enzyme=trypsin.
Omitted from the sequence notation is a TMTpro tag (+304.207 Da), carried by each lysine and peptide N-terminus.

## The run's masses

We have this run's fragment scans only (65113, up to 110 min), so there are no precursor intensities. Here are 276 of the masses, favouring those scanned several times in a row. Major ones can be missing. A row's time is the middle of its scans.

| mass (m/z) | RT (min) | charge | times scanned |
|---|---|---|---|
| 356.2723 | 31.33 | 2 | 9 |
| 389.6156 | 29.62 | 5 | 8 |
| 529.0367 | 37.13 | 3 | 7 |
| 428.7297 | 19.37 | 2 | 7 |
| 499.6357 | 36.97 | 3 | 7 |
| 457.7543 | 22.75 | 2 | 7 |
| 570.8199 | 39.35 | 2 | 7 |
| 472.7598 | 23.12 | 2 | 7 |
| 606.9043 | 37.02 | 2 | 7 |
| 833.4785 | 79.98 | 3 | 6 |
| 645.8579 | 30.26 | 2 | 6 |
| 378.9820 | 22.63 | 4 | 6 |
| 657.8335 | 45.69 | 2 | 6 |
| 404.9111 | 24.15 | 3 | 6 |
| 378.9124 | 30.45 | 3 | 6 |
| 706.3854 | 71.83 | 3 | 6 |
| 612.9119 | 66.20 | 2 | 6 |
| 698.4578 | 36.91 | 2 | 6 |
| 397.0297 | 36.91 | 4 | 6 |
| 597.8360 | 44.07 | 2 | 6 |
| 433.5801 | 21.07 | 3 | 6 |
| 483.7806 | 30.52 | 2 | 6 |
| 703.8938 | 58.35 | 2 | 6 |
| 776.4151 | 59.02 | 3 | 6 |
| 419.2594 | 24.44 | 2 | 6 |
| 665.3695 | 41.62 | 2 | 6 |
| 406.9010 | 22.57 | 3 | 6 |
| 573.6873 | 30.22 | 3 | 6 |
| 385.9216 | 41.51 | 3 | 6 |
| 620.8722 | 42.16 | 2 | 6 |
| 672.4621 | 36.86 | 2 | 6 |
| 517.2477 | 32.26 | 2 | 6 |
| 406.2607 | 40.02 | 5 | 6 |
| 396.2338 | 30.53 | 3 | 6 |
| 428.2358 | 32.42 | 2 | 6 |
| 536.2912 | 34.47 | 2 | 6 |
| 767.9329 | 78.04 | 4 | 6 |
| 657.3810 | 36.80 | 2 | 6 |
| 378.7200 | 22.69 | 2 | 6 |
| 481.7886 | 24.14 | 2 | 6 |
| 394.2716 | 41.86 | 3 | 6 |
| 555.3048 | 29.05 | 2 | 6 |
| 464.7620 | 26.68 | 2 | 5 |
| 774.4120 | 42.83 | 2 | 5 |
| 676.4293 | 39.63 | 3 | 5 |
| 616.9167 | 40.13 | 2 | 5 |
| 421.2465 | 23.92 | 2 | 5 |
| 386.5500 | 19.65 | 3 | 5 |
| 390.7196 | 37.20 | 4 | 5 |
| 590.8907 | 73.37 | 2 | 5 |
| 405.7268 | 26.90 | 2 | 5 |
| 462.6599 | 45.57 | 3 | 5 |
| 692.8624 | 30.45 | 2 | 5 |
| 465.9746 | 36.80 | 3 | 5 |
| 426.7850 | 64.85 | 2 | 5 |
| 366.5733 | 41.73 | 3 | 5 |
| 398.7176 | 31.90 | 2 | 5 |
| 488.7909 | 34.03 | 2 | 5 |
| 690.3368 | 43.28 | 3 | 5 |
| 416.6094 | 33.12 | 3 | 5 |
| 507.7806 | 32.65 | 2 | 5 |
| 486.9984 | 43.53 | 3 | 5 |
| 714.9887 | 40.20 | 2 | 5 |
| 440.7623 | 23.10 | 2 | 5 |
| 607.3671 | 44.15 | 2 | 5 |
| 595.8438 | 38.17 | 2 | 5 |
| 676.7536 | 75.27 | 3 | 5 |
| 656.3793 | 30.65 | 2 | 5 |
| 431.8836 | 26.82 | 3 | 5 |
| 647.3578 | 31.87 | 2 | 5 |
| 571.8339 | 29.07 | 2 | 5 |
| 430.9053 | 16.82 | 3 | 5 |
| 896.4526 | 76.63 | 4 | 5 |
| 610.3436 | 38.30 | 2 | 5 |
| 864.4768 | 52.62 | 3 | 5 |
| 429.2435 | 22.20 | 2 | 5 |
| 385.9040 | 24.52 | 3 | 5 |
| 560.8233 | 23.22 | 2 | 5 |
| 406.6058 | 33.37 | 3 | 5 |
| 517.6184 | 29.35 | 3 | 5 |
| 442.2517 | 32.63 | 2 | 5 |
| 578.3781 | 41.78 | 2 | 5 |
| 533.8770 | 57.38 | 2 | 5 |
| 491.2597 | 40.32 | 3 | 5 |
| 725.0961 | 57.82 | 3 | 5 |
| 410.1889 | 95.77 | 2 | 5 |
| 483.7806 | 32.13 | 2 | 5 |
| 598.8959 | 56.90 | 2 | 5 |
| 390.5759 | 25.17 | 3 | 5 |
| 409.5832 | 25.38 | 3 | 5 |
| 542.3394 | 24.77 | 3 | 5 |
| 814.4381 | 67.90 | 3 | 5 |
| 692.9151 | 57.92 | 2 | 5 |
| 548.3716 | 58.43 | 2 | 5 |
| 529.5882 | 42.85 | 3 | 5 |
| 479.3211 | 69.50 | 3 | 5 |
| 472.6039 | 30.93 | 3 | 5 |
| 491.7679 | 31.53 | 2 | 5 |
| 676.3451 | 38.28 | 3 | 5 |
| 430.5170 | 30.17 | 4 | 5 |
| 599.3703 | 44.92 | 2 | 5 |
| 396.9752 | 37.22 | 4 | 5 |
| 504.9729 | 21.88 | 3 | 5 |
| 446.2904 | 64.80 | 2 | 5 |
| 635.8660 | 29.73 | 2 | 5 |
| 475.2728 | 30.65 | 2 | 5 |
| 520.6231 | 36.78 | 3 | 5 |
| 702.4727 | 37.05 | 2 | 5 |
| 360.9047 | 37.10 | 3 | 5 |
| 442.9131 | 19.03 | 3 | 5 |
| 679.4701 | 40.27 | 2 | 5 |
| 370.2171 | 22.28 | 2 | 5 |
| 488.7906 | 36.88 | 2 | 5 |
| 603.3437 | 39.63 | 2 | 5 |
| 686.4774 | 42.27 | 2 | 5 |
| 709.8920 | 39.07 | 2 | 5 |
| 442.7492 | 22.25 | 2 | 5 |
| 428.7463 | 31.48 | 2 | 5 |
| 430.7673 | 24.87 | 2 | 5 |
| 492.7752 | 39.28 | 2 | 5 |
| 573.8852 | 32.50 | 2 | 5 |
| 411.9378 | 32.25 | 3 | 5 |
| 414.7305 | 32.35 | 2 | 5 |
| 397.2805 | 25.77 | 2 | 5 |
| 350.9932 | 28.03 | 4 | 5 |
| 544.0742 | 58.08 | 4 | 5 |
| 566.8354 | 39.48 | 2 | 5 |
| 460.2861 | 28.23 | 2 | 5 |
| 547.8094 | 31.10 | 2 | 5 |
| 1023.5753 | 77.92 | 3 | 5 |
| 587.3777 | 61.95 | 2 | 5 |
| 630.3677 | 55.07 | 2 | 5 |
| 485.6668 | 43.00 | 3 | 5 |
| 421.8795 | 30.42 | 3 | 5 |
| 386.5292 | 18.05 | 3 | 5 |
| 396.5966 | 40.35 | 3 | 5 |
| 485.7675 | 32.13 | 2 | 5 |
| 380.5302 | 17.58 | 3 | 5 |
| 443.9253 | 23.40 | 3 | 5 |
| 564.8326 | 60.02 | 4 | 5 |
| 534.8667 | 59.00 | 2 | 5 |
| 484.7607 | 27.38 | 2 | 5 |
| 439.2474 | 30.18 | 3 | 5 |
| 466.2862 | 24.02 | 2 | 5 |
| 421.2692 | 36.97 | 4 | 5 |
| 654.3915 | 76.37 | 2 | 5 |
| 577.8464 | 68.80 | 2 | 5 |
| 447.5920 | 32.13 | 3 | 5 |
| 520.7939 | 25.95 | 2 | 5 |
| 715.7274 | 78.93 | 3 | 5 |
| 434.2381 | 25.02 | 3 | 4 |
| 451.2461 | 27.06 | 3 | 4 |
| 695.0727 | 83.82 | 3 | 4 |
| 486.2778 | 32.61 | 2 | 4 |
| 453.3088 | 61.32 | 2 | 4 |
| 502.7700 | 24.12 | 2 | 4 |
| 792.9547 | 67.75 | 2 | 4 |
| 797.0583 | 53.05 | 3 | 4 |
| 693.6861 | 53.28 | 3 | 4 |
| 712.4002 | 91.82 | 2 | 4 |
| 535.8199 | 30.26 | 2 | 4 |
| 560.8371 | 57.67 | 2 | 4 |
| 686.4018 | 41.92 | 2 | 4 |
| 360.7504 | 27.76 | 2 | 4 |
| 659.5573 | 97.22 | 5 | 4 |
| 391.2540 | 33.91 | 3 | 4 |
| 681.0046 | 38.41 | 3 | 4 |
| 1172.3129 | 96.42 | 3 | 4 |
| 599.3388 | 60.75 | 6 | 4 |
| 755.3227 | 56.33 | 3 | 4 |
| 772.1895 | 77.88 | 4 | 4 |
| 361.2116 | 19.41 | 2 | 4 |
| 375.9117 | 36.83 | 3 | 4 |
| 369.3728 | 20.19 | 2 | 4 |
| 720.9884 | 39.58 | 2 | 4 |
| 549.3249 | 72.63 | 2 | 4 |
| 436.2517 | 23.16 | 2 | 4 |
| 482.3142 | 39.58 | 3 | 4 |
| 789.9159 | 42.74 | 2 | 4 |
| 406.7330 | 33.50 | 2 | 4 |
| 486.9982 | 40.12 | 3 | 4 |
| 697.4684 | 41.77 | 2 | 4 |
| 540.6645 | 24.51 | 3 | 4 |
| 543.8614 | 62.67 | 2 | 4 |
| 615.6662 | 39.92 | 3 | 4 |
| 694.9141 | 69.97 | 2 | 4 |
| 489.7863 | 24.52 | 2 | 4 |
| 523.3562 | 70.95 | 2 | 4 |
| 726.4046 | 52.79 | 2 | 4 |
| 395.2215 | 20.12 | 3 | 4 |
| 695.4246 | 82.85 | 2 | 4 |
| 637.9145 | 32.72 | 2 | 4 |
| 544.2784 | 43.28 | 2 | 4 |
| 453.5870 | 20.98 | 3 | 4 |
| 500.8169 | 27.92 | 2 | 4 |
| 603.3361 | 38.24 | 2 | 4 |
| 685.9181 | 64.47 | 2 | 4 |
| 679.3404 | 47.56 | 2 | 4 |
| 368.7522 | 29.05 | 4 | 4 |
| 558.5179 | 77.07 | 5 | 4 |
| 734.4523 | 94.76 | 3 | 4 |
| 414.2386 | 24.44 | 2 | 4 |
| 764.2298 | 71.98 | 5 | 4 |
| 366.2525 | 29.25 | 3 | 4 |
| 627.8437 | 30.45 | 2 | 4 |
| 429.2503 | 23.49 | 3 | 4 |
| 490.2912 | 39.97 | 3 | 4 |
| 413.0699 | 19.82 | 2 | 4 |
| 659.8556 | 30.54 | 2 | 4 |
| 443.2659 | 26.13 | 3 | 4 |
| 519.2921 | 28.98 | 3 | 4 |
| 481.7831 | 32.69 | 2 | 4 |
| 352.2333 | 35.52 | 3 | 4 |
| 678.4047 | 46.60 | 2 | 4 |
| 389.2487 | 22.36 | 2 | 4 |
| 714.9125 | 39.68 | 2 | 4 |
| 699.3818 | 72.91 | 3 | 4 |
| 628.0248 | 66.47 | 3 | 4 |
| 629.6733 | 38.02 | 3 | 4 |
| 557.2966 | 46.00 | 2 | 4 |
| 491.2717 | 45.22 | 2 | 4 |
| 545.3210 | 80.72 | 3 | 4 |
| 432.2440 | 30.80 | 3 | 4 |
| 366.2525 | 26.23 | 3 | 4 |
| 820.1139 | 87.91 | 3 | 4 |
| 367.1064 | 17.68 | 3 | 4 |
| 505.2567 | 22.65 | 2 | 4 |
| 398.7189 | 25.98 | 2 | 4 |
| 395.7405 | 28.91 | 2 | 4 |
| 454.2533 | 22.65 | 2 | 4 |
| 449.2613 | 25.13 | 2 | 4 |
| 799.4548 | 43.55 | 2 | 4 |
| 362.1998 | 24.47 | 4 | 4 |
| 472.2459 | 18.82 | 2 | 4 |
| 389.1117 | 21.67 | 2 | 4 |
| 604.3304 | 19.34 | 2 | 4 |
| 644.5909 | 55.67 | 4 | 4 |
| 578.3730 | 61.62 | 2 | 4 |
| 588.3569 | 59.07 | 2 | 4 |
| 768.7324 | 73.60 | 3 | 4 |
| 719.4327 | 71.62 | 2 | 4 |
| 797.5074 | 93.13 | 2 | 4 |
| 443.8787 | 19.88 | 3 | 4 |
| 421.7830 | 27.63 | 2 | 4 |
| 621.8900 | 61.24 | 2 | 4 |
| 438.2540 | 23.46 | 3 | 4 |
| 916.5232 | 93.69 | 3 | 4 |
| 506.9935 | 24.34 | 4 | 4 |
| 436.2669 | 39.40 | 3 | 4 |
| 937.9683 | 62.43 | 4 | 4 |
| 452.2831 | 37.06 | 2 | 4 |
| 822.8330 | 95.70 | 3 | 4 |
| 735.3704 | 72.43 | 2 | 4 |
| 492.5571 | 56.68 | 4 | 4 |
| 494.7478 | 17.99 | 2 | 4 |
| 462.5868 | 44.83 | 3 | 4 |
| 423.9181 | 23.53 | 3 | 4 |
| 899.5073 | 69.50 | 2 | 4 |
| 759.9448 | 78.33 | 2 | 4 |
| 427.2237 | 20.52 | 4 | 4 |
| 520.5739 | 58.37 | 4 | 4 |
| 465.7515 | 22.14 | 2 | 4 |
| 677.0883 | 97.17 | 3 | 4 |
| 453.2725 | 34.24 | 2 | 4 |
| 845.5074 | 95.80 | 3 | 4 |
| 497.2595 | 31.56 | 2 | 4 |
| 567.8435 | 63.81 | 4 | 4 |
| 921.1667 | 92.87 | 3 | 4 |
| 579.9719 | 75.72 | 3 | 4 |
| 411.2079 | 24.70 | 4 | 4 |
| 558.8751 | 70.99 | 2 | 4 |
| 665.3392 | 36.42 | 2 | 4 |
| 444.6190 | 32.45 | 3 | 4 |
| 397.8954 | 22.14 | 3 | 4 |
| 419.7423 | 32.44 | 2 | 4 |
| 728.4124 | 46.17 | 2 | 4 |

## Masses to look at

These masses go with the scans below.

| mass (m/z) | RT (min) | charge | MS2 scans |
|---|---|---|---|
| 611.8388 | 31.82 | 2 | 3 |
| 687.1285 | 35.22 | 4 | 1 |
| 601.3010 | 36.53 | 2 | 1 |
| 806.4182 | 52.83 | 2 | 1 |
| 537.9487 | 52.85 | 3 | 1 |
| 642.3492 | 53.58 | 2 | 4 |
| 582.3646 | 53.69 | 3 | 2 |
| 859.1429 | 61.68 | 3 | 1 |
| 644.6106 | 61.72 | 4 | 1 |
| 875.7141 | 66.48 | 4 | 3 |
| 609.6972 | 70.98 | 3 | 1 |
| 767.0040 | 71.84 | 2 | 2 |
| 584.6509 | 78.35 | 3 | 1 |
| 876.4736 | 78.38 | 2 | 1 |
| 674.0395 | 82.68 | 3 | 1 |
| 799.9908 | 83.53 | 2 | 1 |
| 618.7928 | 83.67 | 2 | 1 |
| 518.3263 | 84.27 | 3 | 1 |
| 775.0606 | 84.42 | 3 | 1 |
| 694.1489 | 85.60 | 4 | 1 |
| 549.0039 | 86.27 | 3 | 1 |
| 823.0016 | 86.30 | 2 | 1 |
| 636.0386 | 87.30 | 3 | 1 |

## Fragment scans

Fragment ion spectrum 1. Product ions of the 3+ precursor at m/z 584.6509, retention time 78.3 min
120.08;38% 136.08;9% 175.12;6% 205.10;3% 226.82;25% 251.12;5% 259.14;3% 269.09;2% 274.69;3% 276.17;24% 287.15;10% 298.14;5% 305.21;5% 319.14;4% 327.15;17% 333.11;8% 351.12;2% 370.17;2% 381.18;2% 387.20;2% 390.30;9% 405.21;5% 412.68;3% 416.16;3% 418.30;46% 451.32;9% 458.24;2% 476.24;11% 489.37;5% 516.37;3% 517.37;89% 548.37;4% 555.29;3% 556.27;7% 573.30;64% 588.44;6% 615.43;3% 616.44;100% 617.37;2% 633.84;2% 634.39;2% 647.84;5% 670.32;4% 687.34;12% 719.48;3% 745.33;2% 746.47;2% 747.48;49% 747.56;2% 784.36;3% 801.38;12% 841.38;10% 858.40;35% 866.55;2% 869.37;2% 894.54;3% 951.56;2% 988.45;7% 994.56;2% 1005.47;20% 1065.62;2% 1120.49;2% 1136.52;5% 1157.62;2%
Best match: LVVMFGNNPAETR
Confidence in the match: secure
Also possible: none close
Peak annotations: {"120.08": "imm. F", "175.12": "y1+", "205.10": "int FG", "259.14": "y2-NH3+", "276.17": "y2+", "287.15": "y5++", "298.14": "int PAE", "305.21": "cleaved tag", "319.14": "int FGN", "387.20": "y3-H2O+", "390.30": "a1+", "405.21": "y3+", "418.30": "b1+", "458.24": "y4-H2O+", "476.24": "y4+", "489.37": "a2+", "517.37": "b2+", "555.29": "y5-H2O+", "556.27": "y5-NH3+", "573.30": "y5+", "588.44": "a3+", "616.44": "b3+", "670.32": "y6-NH3+", "687.34": "y6+", "719.48": "a4+", "747.48": "b4+", "784.36": "y7-NH3+", "801.38": "y7+", "841.38": "y8-NH3+", "858.40": "y8+", "866.55": "a5+", "894.54": "b5+", "951.56": "b6+", "988.45": "y9-NH3+", "1005.47": "y9+", "1136.52": "y10+"}

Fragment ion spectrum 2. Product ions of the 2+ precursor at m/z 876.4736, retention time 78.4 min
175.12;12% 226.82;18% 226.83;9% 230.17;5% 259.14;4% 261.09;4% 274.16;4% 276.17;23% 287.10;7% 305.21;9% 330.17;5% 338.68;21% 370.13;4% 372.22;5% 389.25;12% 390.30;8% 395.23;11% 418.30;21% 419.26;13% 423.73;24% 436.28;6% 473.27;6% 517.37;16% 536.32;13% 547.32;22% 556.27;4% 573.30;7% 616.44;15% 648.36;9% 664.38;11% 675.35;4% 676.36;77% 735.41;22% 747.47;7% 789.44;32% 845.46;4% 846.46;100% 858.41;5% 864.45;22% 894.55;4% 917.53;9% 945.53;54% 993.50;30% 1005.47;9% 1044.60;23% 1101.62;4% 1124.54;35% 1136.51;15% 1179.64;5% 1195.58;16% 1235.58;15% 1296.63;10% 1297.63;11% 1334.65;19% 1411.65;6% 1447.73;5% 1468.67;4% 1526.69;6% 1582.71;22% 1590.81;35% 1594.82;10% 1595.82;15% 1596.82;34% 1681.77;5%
The same neutral mass as scan 1, at another charge and at about the same time. The peaks in common include that scan's b4+, b5+, y1+, y2+, y5+, y8+, y9+ and y10+.
Best match: LVVMFGNNPAETR
Confidence in the match: secure
Also possible: none close
Peak annotations: {"175.12": "y1+", "259.14": "y2-NH3+", "276.17": "y2+", "305.21": "cleaved tag", "390.30": "a1+", "418.30": "b1+", "517.37": "b2+", "556.27": "y5-NH3+", "573.30": "y5+", "616.44": "b3+", "747.47": "b4+", "858.41": "y8+", "894.55": "b5+", "1005.47": "y9+", "1136.51": "y10+", "1179.64": "b8+", "1235.58": "y11+", "1334.65": "y12+"}
Another precursor seems to contribute: NQEIGVVGGGDTAMEEAQFLTR, 3+, precursor 876.11. Ions: y3+ 389.25, y4+ 536.32, b2+ 547.32, y5+ 664.38, b3+ 676.36, y6+ 735.41, b4+ 789.44, b5+ 846.46, y7+ 864.45, b6+ 945.53, y8+ 993.50, b7+ 1044.60, b8+ 1101.62, y9+ 1124.54, y10+ 1195.58, y11+ 1296.63, y12+ 1411.65, y13+ 1468.67, y15+ 1582.71, y16+ 1681.77

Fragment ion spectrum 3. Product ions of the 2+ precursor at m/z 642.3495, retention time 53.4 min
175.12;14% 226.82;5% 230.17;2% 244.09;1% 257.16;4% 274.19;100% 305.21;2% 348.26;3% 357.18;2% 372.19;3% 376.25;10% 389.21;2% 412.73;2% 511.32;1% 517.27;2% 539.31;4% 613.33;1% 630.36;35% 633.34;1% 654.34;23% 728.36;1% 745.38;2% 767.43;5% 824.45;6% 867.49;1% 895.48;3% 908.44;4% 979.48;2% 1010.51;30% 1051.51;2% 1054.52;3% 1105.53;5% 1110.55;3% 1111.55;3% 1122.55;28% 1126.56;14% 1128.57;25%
Best match: AYDLGADVR
Confidence in the match: secure
Also possible: none close
Peak annotations: {"175.12": "y1+", "244.09": "int GAD", "257.16": "y2-NH3+", "274.19": "y2+", "305.21": "cleaved tag", "348.26": "a1+", "357.18": "int DLGA", "372.19": "y3-NH3+", "376.25": "b1+", "389.21": "y3+", "511.32": "a2+", "517.27": "y5+", "539.31": "b2+", "613.33": "y6-NH3+", "630.36": "y6+", "633.34": "parent-H2O++", "654.34": "b3+", "728.36": "y7-NH3+", "745.38": "y7+", "767.43": "b4+", "824.45": "b5+", "867.49": "a6+", "895.48": "b6+", "908.44": "y8+", "1010.51": "b7+"}

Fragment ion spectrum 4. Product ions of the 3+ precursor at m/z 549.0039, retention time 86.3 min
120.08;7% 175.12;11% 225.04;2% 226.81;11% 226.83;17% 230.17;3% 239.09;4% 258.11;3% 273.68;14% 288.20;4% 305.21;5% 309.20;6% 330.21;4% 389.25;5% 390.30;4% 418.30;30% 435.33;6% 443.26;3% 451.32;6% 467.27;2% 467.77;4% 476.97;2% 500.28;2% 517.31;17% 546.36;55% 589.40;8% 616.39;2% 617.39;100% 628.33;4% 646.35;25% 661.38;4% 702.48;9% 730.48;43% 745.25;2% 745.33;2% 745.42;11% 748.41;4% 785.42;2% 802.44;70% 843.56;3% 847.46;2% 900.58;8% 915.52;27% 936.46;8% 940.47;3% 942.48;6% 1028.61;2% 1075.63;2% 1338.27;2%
Best match: LQALLGVEQTIR
Confidence in the match: secure
Also possible: none close
Peak annotations: {"175.12": "y1+", "258.11": "int EQ", "288.20": "y2+", "305.21": "cleaved tag", "389.25": "y3+", "390.30": "a1+", "418.30": "b1+", "500.28": "y4-NH3+", "517.31": "y4+", "546.36": "b2+", "589.40": "a3+", "617.39": "b3+", "628.33": "y5-H2O+", "646.35": "y5+", "702.48": "a4+", "730.48": "b4+", "745.42": "y6+", "785.42": "y7-NH3+", "802.44": "y7+", "843.56": "b5+", "900.58": "b6+", "915.52": "y8+", "1028.61": "y9+"}

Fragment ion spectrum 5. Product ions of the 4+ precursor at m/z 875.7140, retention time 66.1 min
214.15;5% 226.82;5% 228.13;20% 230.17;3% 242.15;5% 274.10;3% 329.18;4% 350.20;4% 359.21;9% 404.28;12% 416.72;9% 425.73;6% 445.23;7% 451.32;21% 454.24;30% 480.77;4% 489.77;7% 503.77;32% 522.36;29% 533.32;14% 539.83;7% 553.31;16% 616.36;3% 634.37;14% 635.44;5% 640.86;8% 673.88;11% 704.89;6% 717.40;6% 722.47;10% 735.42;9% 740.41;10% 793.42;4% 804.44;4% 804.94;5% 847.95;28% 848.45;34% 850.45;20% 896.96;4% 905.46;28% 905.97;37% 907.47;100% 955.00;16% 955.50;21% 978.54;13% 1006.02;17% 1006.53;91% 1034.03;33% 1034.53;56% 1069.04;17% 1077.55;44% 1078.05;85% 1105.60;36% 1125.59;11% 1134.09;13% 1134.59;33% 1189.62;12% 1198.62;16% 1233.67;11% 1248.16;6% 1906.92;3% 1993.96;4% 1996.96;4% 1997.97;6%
Best match: VETTDGVVQLSGTVDSQAQSDRAESIAK
Confidence in the match: secure
Also possible: none close
Peak annotations: {"214.15": "int QL-CO", "228.13": "int VQ", "242.15": "int QL", "274.10": "int TDG", "329.18": "int QLS", "404.28": "b1+", "451.32": "y1+", "522.36": "y2+", "533.32": "b2+", "539.83": "y7++", "616.36": "b3-H2O+", "634.37": "b3+", "635.44": "y3+", "640.86": "y9++", "704.89": "y10++", "717.40": "b4-H2O+", "722.47": "y4+", "735.42": "b4+", "740.41": "y11++", "804.44": "y12++", "804.94": "y12++ isotope", "847.95": "y13++", "848.45": "y13++ isotope", "850.45": "b5+", "896.96": "y14-NH3++", "905.46": "y14++", "905.97": "y14++ isotope", "907.47": "b6+", "955.00": "y15++", "955.50": "y15++ isotope", "978.54": "a7+", "1006.53": "b7+", "1034.03": "y17++", "1034.53": "y17++ isotope", "1069.04": "y18-NH3++", "1077.55": "y18++", "1078.05": "y18++ isotope", "1105.60": "b8+", "1125.59": "y19-NH3++", "1134.09": "y19++", "1134.59": "y19++ isotope", "1189.62": "y20-NH3++", "1233.67": "b9+"}

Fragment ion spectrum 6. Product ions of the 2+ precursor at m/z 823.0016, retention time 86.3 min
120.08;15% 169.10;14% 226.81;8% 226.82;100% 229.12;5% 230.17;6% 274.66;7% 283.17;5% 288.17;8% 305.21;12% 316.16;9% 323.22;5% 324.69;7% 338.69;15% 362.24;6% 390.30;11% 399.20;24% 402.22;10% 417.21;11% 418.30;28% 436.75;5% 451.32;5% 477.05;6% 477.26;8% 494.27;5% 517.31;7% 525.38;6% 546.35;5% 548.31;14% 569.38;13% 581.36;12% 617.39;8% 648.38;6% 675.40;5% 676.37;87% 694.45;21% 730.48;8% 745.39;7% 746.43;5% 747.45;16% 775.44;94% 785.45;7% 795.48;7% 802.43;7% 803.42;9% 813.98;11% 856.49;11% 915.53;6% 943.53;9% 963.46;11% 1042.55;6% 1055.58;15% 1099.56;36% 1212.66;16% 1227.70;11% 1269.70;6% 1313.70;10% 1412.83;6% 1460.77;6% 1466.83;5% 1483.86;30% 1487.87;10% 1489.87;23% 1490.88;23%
Same neutral mass as scan 4, at another charge and at about the same time. Shared peaks include scan 4's b1+, b2+, b3+, b4+, y4+, y7+ and y8+.
Best match: LQALLGVEQTIR
Confidence in the match: probable
Also possible: none close
Peak annotations: {"305.21": "cleaved tag", "390.30": "a1+", "418.30": "b1+", "517.31": "y4+", "546.35": "b2+", "617.39": "b3+", "730.48": "b4+", "802.43": "y7+", "813.98": "parent-H2O++", "915.53": "y8+", "1227.70": "y11+"}

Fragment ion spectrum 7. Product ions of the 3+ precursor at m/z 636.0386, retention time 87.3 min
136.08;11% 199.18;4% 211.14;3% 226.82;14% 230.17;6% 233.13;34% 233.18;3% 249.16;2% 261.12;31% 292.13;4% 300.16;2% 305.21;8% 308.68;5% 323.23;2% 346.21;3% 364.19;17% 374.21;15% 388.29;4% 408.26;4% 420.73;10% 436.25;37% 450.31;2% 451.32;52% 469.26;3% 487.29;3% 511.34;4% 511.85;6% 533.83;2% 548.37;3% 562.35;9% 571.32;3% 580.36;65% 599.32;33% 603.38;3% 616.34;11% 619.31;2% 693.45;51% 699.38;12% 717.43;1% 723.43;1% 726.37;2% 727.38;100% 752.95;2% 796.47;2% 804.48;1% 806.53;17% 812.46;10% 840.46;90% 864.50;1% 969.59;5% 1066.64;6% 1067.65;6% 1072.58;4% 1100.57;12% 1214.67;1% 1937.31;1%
Best match: MYQLPYLLEK
Confidence in the match: secure
Also possible: none close
Peak annotations: {"136.08": "imm. Y", "211.14": "int LP", "233.13": "int PY-CO", "261.12": "int PY", "292.13": "int YQ", "305.21": "cleaved tag", "374.21": "int LPY", "408.26": "a1+", "436.25": "b1+", "451.32": "y1+", "487.29": "int LPYL", "533.83": "y6++", "562.35": "y2-H2O+", "571.32": "a2+", "580.36": "y2+", "599.32": "b2+", "693.45": "y3+", "699.38": "a3+", "727.38": "b3+", "806.53": "y4+", "812.46": "a4+", "840.46": "b4+", "969.59": "y5+", "1066.64": "y6+", "1067.65": "y6+ isotope", "1072.58": "a6+", "1100.57": "b6+"}

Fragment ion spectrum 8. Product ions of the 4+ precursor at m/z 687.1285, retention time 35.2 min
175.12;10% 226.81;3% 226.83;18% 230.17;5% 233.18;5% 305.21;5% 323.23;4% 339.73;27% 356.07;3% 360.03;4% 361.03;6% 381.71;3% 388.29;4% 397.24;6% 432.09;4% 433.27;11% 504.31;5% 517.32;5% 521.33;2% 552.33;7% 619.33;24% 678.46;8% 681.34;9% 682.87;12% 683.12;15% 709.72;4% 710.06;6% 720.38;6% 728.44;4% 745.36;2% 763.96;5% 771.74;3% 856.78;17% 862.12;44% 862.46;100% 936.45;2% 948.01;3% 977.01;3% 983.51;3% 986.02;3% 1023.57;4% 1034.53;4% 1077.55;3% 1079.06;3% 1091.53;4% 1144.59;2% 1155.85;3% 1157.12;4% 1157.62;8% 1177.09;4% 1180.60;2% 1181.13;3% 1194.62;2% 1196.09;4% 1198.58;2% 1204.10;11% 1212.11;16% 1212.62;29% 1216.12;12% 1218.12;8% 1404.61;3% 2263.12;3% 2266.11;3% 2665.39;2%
Best match: QADTNQEQAKTEDAKR
Confidence in the match: secure
Also possible: none close
Peak annotations: {"175.12": "y1+", "226.83": "y3+++", "305.21": "cleaved tag", "339.73": "y3++", "397.24": "y4++", "433.27": "b1+", "504.31": "b2+", "552.33": "y9+++", "619.33": "b3+", "678.46": "y3+", "682.87": "parent-NH3++++", "683.12": "parent-NH3++++ isotope", "709.72": "y13+++", "710.06": "y13+++ isotope", "720.38": "b4+", "728.44": "y7++", "763.96": "y8++", "771.74": "y15+++", "977.01": "b12++", "1023.57": "y6+", "1034.53": "b13++", "1091.53": "b7+", "1157.12": "y15++", "1157.62": "y15++ isotope"}

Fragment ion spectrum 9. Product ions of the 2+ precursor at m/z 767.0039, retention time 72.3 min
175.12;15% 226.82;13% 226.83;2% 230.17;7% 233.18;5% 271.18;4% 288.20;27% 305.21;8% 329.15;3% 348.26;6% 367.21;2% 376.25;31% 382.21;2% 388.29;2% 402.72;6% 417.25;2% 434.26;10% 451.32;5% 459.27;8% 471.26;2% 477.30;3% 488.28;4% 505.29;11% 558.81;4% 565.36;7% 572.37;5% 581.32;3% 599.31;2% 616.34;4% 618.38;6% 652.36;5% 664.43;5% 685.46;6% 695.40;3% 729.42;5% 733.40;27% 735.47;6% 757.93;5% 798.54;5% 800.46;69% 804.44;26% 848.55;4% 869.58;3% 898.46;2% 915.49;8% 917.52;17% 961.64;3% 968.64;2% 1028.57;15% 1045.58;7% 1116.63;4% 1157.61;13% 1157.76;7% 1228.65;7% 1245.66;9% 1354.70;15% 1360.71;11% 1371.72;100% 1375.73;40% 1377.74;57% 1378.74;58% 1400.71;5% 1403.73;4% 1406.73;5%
Best match: APVILAVNK
Confidence in the match: probable
Also possible: none close
Peak annotations: {"305.21": "cleaved tag", "348.26": "a1+", "376.25": "b1+", "451.32": "y1+", "565.36": "y2+", "572.37": "b3+", "664.43": "y3+", "685.46": "b4+", "735.47": "y4+", "798.54": "b5+", "848.55": "y5+", "869.58": "b6+", "961.64": "y6+", "968.64": "b7+", "1157.76": "y8+"}
Another precursor seems to contribute: AELDALQAEIR, 2+, precursor 766.93. Ions: y1+ 175.12, y2+ 288.20, y3+ 417.25, y4+ 488.28, b2+ 505.29, y5+ 616.34, b3+ 618.38, y6+ 729.42, b4+ 733.40, y7+ 800.46, b5+ 804.44, y8+ 915.49, b6+ 917.52, y9+ 1028.57, b7+ 1045.58, b8+ 1116.63, y10+ 1157.61, b9+ 1245.66

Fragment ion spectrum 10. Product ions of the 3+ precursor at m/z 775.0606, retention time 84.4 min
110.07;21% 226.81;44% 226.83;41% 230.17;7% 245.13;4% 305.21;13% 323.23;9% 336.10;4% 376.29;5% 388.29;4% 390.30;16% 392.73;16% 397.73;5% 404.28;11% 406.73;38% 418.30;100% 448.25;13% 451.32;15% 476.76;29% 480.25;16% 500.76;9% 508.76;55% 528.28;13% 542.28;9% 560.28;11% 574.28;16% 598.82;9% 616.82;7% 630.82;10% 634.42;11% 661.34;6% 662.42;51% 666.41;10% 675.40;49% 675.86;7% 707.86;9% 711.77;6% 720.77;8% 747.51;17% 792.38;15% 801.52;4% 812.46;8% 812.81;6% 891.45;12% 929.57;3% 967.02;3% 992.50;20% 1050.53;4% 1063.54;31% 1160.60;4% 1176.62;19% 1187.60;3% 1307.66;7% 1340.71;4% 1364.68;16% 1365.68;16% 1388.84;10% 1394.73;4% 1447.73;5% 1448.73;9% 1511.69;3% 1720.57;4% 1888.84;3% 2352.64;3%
Best match: VVGDHM(+15.99)GMLATVMNGLAMR
Confidence in the match: secure
Also possible: none close
Peak annotations: {"110.07": "imm. H", "305.21": "cleaved tag", "336.10": "int M(+15.99)GM", "376.29": "a1+", "397.73": "b5-H2O++", "404.28": "b1+", "406.73": "b5++", "480.25": "b6++", "508.76": "b7++", "574.28": "b8++", "630.82": "b9++", "661.34": "y6+", "675.40": "b4+", "707.86": "b11-H2O++", "792.38": "y7+", "812.46": "b5+", "891.45": "y8+", "992.50": "y9+", "1063.54": "y10+", "1176.62": "y11+", "1307.66": "y12+", "1364.68": "y13+", "1365.68": "y13+ isotope", "1447.73": "y14-CH4SO+", "1448.73": "y14-CH4SO+ isotope"}

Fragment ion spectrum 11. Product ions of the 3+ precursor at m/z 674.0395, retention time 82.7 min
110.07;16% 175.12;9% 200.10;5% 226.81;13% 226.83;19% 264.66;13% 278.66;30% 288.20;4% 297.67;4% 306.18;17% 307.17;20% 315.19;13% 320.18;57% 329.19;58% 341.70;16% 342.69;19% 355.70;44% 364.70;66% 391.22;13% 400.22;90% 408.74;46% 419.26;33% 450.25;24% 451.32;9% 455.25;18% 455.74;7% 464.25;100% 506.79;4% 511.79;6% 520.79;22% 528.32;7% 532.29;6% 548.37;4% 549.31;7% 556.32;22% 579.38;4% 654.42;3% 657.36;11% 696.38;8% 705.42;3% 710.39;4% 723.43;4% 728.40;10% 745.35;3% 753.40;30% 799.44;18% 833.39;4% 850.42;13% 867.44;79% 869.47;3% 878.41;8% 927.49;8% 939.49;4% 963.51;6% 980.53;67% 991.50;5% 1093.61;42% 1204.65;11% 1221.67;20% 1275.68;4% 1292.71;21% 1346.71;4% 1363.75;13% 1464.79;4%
Best match: NHTAAQLINGFNFLR
Confidence in the match: secure
Also possible: none close
Peak annotations: {"110.07": "imm. H", "175.12": "y1+", "200.10": "int AQ", "278.66": "b2++", "288.20": "y2+", "320.18": "b3-H2O++", "329.19": "b3++", "355.70": "b4-H2O++", "364.70": "b4++", "391.22": "b5-H2O++", "400.22": "b5++", "419.26": "b1+", "455.25": "b6-H2O++", "455.74": "b6-NH3++", "464.25": "b6++", "511.79": "b7-H2O++", "520.79": "b7++", "528.32": "a2+", "532.29": "y4-NH3+", "549.31": "y4+", "556.32": "b2+", "657.36": "b3+", "696.38": "y5+", "710.39": "b4-H2O+", "728.40": "b4+", "753.40": "y6+", "799.44": "b5+", "850.42": "y7-NH3+", "867.44": "y7+", "927.49": "b6+", "963.51": "y8-NH3+", "980.53": "y8+", "1093.61": "y9+", "1204.65": "y10-NH3+", "1221.67": "y10+", "1275.68": "y11-NH3+", "1292.71": "y11+", "1346.71": "y12-NH3+", "1363.75": "y12+", "1464.79": "y13+"}

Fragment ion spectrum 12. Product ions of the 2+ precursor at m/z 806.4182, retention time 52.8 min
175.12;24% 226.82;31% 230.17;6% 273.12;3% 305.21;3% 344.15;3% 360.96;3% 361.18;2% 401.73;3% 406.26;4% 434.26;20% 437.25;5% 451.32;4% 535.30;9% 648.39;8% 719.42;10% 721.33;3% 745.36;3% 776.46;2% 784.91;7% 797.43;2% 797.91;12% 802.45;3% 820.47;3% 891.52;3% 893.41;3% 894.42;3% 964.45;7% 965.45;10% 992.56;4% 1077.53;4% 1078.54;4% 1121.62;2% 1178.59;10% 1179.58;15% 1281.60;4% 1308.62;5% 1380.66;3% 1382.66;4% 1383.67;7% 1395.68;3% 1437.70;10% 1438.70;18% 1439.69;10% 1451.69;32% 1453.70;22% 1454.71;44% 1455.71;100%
Best match: ETIATATQMADR
Confidence in the match: secure
Also possible: none close
Peak annotations: {"175.12": "y1+", "273.12": "y2-NH3+", "305.21": "cleaved tag", "344.15": "y3-NH3+", "361.18": "y3+", "406.26": "a1+", "434.26": "b1+", "535.30": "b2+", "648.39": "b3+", "719.42": "b4+", "721.33": "y6+", "820.47": "b5+", "891.52": "b6+", "893.41": "y8+", "894.42": "y8+ isotope", "964.45": "y9+", "992.56": "b7+", "1077.53": "y10+", "1078.54": "y10+ isotope", "1178.59": "y11+"}

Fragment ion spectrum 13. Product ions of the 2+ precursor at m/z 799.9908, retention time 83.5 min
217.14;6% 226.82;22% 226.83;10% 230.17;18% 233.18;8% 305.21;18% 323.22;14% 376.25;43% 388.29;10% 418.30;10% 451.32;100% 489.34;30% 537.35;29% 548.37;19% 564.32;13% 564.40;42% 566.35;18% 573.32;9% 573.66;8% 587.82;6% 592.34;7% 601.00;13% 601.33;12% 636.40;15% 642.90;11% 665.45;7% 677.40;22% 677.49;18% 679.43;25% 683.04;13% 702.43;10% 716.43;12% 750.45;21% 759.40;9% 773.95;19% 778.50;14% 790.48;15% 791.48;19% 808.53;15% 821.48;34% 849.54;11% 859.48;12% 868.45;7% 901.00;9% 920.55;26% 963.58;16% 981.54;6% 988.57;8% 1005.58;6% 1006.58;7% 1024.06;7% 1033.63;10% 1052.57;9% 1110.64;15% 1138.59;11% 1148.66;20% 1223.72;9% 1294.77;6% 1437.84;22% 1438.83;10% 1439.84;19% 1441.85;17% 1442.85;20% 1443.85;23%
Best match: AIFNAVLDK
Confidence in the match: secure
Also possible: none close
Peak annotations: {"305.21": "cleaved tag", "376.25": "b1+", "451.32": "y1+", "489.34": "b2+", "566.35": "y2+", "636.40": "b3+", "679.43": "y3+", "750.45": "b4+", "778.50": "y4+", "791.48": "parent-NH3++", "821.48": "b5+", "849.54": "y5+", "920.55": "b6+", "963.58": "y6+", "1033.63": "b7+", "1110.64": "y7+", "1148.66": "b8+", "1223.72": "y8+"}

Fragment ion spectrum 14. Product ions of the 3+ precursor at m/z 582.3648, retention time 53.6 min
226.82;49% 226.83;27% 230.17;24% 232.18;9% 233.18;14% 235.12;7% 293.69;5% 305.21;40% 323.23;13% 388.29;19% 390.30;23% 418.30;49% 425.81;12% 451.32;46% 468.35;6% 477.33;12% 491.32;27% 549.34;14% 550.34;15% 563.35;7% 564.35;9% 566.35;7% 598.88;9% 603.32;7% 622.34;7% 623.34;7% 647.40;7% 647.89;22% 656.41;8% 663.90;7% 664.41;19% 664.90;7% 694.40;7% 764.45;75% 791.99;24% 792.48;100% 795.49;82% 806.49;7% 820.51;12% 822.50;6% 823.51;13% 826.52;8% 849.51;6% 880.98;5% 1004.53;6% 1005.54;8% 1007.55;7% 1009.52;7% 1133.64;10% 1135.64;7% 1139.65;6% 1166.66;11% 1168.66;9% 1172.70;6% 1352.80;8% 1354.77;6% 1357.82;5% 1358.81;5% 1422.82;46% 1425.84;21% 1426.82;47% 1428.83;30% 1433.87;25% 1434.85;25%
Best match: IMKPTDK
Confidence in the match: probable
Also possible: none close
Peak annotations: {"305.21": "cleaved tag", "390.30": "a1+", "418.30": "b1+", "451.32": "y1+", "491.32": "b3++", "549.34": "b2+", "566.35": "y2+", "598.88": "y5++", "647.89": "b6++", "764.45": "y4+"}

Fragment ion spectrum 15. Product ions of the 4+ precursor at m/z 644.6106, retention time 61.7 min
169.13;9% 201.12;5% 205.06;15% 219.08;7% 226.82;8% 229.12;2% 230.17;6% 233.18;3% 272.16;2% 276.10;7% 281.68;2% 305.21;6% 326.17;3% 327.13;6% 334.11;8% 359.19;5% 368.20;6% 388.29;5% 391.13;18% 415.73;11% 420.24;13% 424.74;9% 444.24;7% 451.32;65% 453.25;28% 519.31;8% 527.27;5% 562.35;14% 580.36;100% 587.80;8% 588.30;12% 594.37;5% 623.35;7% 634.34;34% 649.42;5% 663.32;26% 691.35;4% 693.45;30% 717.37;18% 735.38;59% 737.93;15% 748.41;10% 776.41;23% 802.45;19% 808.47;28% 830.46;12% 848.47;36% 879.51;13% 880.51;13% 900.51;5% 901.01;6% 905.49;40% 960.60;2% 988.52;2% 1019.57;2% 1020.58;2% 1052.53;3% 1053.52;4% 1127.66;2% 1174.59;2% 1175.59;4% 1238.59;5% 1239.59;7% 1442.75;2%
Best match: DGEGLPVEGTEARPTLPTK
Confidence in the match: secure
Also possible: none close
Peak annotations: {"305.21": "cleaved tag", "326.17": "int PVE", "420.24": "b1+", "451.32": "y1+", "588.30": "b3-H2O+", "594.37": "y8++", "649.42": "y3+", "663.32": "b4+", "737.93": "y11++", "748.41": "a5+", "776.41": "b5+", "802.45": "y12++", "900.51": "y14++", "901.01": "y14++ isotope", "960.60": "y6+"}
Another precursor seems to contribute: DVDTLGM(+15.99)ADIEK, 3+, precursor 644.35. Ions: b2+ 519.31, y2+ 580.36, b3+ 634.34, y3+ 693.45, b4+ 735.38, y4+ 808.47, b5+ 848.47, y5+ 879.51, b6+ 905.49, b9+ 1238.59

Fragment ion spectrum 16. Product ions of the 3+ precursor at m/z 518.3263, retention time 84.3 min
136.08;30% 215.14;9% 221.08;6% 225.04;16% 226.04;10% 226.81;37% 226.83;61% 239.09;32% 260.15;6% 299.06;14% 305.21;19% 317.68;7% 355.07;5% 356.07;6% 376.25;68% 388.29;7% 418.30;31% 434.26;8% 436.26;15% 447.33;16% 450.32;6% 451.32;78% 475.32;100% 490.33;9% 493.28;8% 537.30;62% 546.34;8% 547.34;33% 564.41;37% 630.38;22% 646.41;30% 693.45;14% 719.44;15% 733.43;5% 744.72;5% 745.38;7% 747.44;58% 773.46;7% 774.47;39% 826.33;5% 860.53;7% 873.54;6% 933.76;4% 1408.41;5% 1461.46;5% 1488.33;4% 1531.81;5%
Best match: MTPLLELK
Confidence in the match: secure
Also possible: none close
Peak annotations: {"305.21": "cleaved tag", "436.26": "b1+", "451.32": "y1+", "537.30": "b2+", "564.41": "y2+", "693.45": "y3+", "719.44": "a4+", "747.44": "b4+", "860.53": "b5+"}

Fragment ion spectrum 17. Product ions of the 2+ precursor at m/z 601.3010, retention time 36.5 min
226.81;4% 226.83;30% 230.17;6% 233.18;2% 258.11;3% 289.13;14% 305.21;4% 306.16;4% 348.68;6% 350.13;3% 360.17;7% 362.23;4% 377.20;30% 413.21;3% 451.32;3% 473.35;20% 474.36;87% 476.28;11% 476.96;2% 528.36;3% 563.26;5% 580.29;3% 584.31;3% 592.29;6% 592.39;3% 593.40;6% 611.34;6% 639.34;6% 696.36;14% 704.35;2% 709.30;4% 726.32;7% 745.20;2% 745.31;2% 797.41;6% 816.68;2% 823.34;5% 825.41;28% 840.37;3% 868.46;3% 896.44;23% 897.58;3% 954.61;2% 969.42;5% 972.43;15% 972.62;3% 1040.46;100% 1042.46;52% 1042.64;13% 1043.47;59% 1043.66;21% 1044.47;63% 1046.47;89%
Best match: GNYGEAMR
Confidence in the match: secure
Also possible: none close
Peak annotations: {"258.11": "int GEA", "289.13": "y2-NH3+", "305.21": "cleaved tag", "306.16": "y2+", "350.13": "int YGE", "360.17": "y3-NH3+", "362.23": "b1+", "377.20": "y3+", "476.28": "b2+", "563.26": "y5+", "592.29": "parent-H2O++", "611.34": "a3+", "639.34": "b3+", "696.36": "b4+", "709.30": "y6-NH3+", "726.32": "y6+", "797.41": "a5+", "823.34": "y7-NH3+", "825.41": "b5+", "840.37": "y7+", "896.44": "b6+"}

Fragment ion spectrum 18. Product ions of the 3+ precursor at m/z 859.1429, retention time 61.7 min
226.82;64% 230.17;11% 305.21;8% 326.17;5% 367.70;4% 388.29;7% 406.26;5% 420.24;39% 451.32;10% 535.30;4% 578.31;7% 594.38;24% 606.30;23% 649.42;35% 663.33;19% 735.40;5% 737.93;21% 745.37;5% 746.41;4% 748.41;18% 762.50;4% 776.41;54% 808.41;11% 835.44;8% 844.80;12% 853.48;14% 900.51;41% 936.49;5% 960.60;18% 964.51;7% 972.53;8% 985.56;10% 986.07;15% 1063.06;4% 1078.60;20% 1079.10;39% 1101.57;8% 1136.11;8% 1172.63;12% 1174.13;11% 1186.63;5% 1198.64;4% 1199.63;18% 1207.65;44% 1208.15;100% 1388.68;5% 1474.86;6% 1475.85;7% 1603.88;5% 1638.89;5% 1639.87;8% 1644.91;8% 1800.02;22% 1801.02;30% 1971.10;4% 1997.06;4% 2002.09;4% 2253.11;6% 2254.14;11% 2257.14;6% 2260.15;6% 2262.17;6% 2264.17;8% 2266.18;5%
The same neutral mass as scan 15, in a different charge state and at about the same time. Shared peaks include that scan's b4+, b5+, y1+, y3+, y6+, y8++, y11++ and y14++.
Best match: DGEGLPVEGTEARPTLPTK
Confidence in the match: secure
Also possible: none close
Peak annotations: {"305.21": "cleaved tag", "326.17": "int PVE", "420.24": "b1+", "451.32": "y1+", "578.31": "a3+", "594.38": "y8++", "606.30": "b3+", "649.42": "y3+", "663.33": "b4+", "737.93": "y11++", "748.41": "a5+", "762.50": "y4+", "776.41": "b5+", "808.41": "b13++", "853.48": "parent-NH3+++", "900.51": "y14++", "960.60": "y6+", "972.53": "b7+", "985.56": "y16++", "986.07": "y16++ isotope", "1063.06": "b18++", "1078.60": "y18++", "1079.10": "y18++ isotope", "1101.57": "b8+", "1388.68": "b11+", "1474.86": "y11+", "1475.85": "y11+ isotope", "1603.88": "y12+", "1800.02": "y14+", "1801.02": "y14+ isotope"}

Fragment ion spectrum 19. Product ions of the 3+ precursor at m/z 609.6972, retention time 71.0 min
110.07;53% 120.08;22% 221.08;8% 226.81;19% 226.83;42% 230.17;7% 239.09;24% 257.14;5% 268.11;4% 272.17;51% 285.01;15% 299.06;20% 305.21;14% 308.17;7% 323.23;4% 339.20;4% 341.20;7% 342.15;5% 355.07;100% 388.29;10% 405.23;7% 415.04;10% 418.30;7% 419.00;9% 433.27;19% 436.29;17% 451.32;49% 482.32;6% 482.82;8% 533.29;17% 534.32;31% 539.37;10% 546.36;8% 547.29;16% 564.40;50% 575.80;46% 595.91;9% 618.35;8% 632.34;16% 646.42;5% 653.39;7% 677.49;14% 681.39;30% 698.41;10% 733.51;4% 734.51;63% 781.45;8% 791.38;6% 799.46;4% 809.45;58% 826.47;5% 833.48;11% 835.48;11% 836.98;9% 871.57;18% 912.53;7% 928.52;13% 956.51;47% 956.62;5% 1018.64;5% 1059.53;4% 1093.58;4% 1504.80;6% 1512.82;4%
Best match: QTFQFHGILK
Confidence in the match: secure
Also possible: none close
Peak annotations: {"110.07": "imm. H", "120.08": "imm. F", "305.21": "cleaved tag", "308.17": "int HGI", "342.15": "int FHG", "433.27": "b1+", "436.29": "y5++", "451.32": "y1+", "534.32": "b2+", "547.29": "b6++", "564.40": "y2+", "575.80": "b7++", "632.34": "b8++", "653.39": "a3+", "677.49": "y3+", "681.39": "b3+", "734.51": "y4+", "781.45": "a4+", "809.45": "b4+", "871.57": "y5+", "928.52": "a5+", "956.51": "b5+", "1018.64": "y6+", "1093.58": "b6+"}

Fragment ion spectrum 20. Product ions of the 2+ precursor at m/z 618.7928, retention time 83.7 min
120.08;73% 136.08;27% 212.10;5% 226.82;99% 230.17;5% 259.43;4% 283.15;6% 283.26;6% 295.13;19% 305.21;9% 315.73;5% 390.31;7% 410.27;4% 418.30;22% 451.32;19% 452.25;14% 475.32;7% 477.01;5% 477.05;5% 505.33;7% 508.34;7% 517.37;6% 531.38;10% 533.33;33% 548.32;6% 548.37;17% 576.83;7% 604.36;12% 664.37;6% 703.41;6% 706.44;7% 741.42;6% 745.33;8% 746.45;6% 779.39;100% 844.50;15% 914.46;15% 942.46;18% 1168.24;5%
Best match: LDMDYFE
Confidence in the match: uncertain
Also possible: none close
Peak annotations: {"120.08": "imm. F", "136.08": "imm. Y", "295.13": "y2+", "305.21": "cleaved tag", "390.31": "a1+", "418.30": "b1+", "505.33": "a2+", "533.33": "b2+", "664.37": "b3+", "779.39": "b4+", "914.46": "a5+", "942.46": "b5+"}

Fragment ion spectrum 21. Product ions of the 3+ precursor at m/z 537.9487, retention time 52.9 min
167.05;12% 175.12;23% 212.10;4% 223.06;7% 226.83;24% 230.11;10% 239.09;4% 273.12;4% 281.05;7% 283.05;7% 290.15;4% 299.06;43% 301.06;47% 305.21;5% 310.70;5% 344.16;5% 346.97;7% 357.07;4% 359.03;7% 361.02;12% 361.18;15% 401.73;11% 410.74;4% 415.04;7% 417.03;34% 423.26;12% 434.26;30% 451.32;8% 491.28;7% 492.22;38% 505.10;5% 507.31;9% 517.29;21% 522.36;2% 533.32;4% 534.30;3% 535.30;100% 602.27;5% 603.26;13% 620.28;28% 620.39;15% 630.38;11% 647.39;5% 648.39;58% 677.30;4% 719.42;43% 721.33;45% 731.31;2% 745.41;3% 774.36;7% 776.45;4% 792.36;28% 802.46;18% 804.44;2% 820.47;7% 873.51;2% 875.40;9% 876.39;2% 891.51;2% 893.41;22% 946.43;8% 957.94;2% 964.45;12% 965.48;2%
The same neutral mass as scan 12, in a different charge state and at about the same time. The peaks in common include scan 12's b4+, b5+, b6+, y1+, y3+, y6+, y8+ and y9+.
Best match: ETIATATQMADR
Confidence in the match: secure
Also possible: none close
Peak annotations: {"175.12": "y1+", "212.10": "int TQ-H2O", "230.11": "int TQ", "273.12": "y2-NH3+", "290.15": "y2+", "305.21": "cleaved tag", "344.16": "y3-NH3+", "361.18": "y3+", "434.26": "b1+", "492.22": "y4+", "507.31": "a2+", "517.29": "b2-H2O+", "535.30": "b2+", "602.27": "y5-H2O+", "603.26": "y5-NH3+", "620.28": "y5+", "620.39": "a3+", "630.38": "b3-H2O+", "648.39": "b3+", "719.42": "b4+", "721.33": "y6+", "774.36": "y7-H2O+", "792.36": "y7+", "802.46": "b5-H2O+", "820.47": "b5+", "873.51": "b6-H2O+", "875.40": "y8-H2O+", "876.39": "y8-NH3+", "891.51": "b6+", "893.41": "y8+", "946.43": "y9-H2O+", "964.45": "y9+"}

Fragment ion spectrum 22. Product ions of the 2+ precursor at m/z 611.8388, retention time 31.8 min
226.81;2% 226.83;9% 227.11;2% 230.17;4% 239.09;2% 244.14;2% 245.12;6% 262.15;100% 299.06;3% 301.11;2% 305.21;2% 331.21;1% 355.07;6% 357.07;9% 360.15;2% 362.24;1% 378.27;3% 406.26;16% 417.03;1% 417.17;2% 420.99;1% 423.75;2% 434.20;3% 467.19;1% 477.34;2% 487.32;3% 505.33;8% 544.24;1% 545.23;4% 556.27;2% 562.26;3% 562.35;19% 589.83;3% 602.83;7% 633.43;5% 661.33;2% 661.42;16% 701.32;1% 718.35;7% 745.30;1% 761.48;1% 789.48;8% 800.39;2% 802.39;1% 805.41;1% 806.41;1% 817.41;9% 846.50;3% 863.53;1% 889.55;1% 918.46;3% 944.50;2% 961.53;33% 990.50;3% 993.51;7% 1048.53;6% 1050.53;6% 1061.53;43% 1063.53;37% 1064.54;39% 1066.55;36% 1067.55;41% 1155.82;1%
Best match: TVGVQGDSR
Confidence in the match: secure
Also possible: none close
Peak annotations: {"244.14": "y2-H2O+", "245.12": "y2-NH3+", "262.15": "y2+", "301.11": "int QGD", "305.21": "cleaved tag", "360.15": "y3-NH3+", "378.27": "a1+", "406.26": "b1+", "417.17": "y4-NH3+", "434.20": "y4+", "477.34": "a2+", "487.32": "b2-H2O+", "505.33": "b2+", "545.23": "y5-NH3+", "562.26": "y5+", "562.35": "b3+", "602.83": "parent-H2O++", "633.43": "a4+", "661.33": "y6+", "661.42": "b4+", "701.32": "y7-NH3+", "718.35": "y7+", "761.48": "a5+", "789.48": "b5+", "800.39": "y8-NH3+", "817.41": "y8+", "846.50": "b6+", "944.50": "b7-NH3+", "961.53": "b7+"}

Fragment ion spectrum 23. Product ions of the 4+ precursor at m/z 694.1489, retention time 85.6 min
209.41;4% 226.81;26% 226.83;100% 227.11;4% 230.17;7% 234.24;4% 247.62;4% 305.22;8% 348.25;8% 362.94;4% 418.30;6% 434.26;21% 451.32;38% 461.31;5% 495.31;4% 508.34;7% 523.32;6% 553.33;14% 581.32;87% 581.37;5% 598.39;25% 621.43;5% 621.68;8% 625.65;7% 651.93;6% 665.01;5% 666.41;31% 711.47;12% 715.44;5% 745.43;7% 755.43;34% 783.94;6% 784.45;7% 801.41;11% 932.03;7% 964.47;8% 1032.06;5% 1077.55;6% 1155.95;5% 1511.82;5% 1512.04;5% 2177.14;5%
Best match: AFYDYLKGPQAAEIFK
Confidence in the match: secure
Also possible: none close
Peak annotations: {"305.22": "cleaved tag", "348.25": "a1+", "451.32": "y1+", "523.32": "b2+", "598.39": "y2+", "711.47": "y3+", "715.44": "int KGPQ", "755.43": "b7++", "783.94": "b8++", "784.45": "b8++ isotope", "801.41": "b4+", "932.03": "b11++", "964.47": "b5+", "1032.06": "b13++", "1077.55": "b6+"}

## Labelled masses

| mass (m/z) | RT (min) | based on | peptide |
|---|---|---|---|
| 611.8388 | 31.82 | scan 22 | TVGVQGDSR |
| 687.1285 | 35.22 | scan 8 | QADTNQEQAKTEDAKR |
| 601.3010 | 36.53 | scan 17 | GNYGEAMR |
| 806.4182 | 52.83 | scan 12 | ETIATATQMADR |
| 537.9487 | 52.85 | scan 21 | ETIATATQMADR |
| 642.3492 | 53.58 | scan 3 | AYDLGADVR |
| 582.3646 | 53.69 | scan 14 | IMKPTDK |
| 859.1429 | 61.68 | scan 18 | DGEGLPVEGTEARPTLPTK |
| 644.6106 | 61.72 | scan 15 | DGEGLPVEGTEARPTLPTK |
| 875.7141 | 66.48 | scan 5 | VETTDGVVQLSGTVDSQAQSDRAESIAK |
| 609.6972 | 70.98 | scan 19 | QTFQFHGILK |
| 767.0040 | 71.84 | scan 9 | APVILAVNK |
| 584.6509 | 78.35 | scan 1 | LVVMFGNNPAETR |
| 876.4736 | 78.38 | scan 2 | LVVMFGNNPAETR |
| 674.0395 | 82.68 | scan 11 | NHTAAQLINGFNFLR |
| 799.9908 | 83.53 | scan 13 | AIFNAVLDK |
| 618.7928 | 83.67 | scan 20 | LDMDYFE (uncertain) |
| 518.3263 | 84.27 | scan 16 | MTPLLELK |
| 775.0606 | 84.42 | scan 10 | VVGDHM(+15.99)GMLATVMNGLAMR |
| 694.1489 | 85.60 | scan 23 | AFYDYLKGPQAAEIFK |
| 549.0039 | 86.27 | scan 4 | LQALLGVEQTIR |
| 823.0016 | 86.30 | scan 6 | LQALLGVEQTIR |
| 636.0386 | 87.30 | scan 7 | MYQLPYLLEK |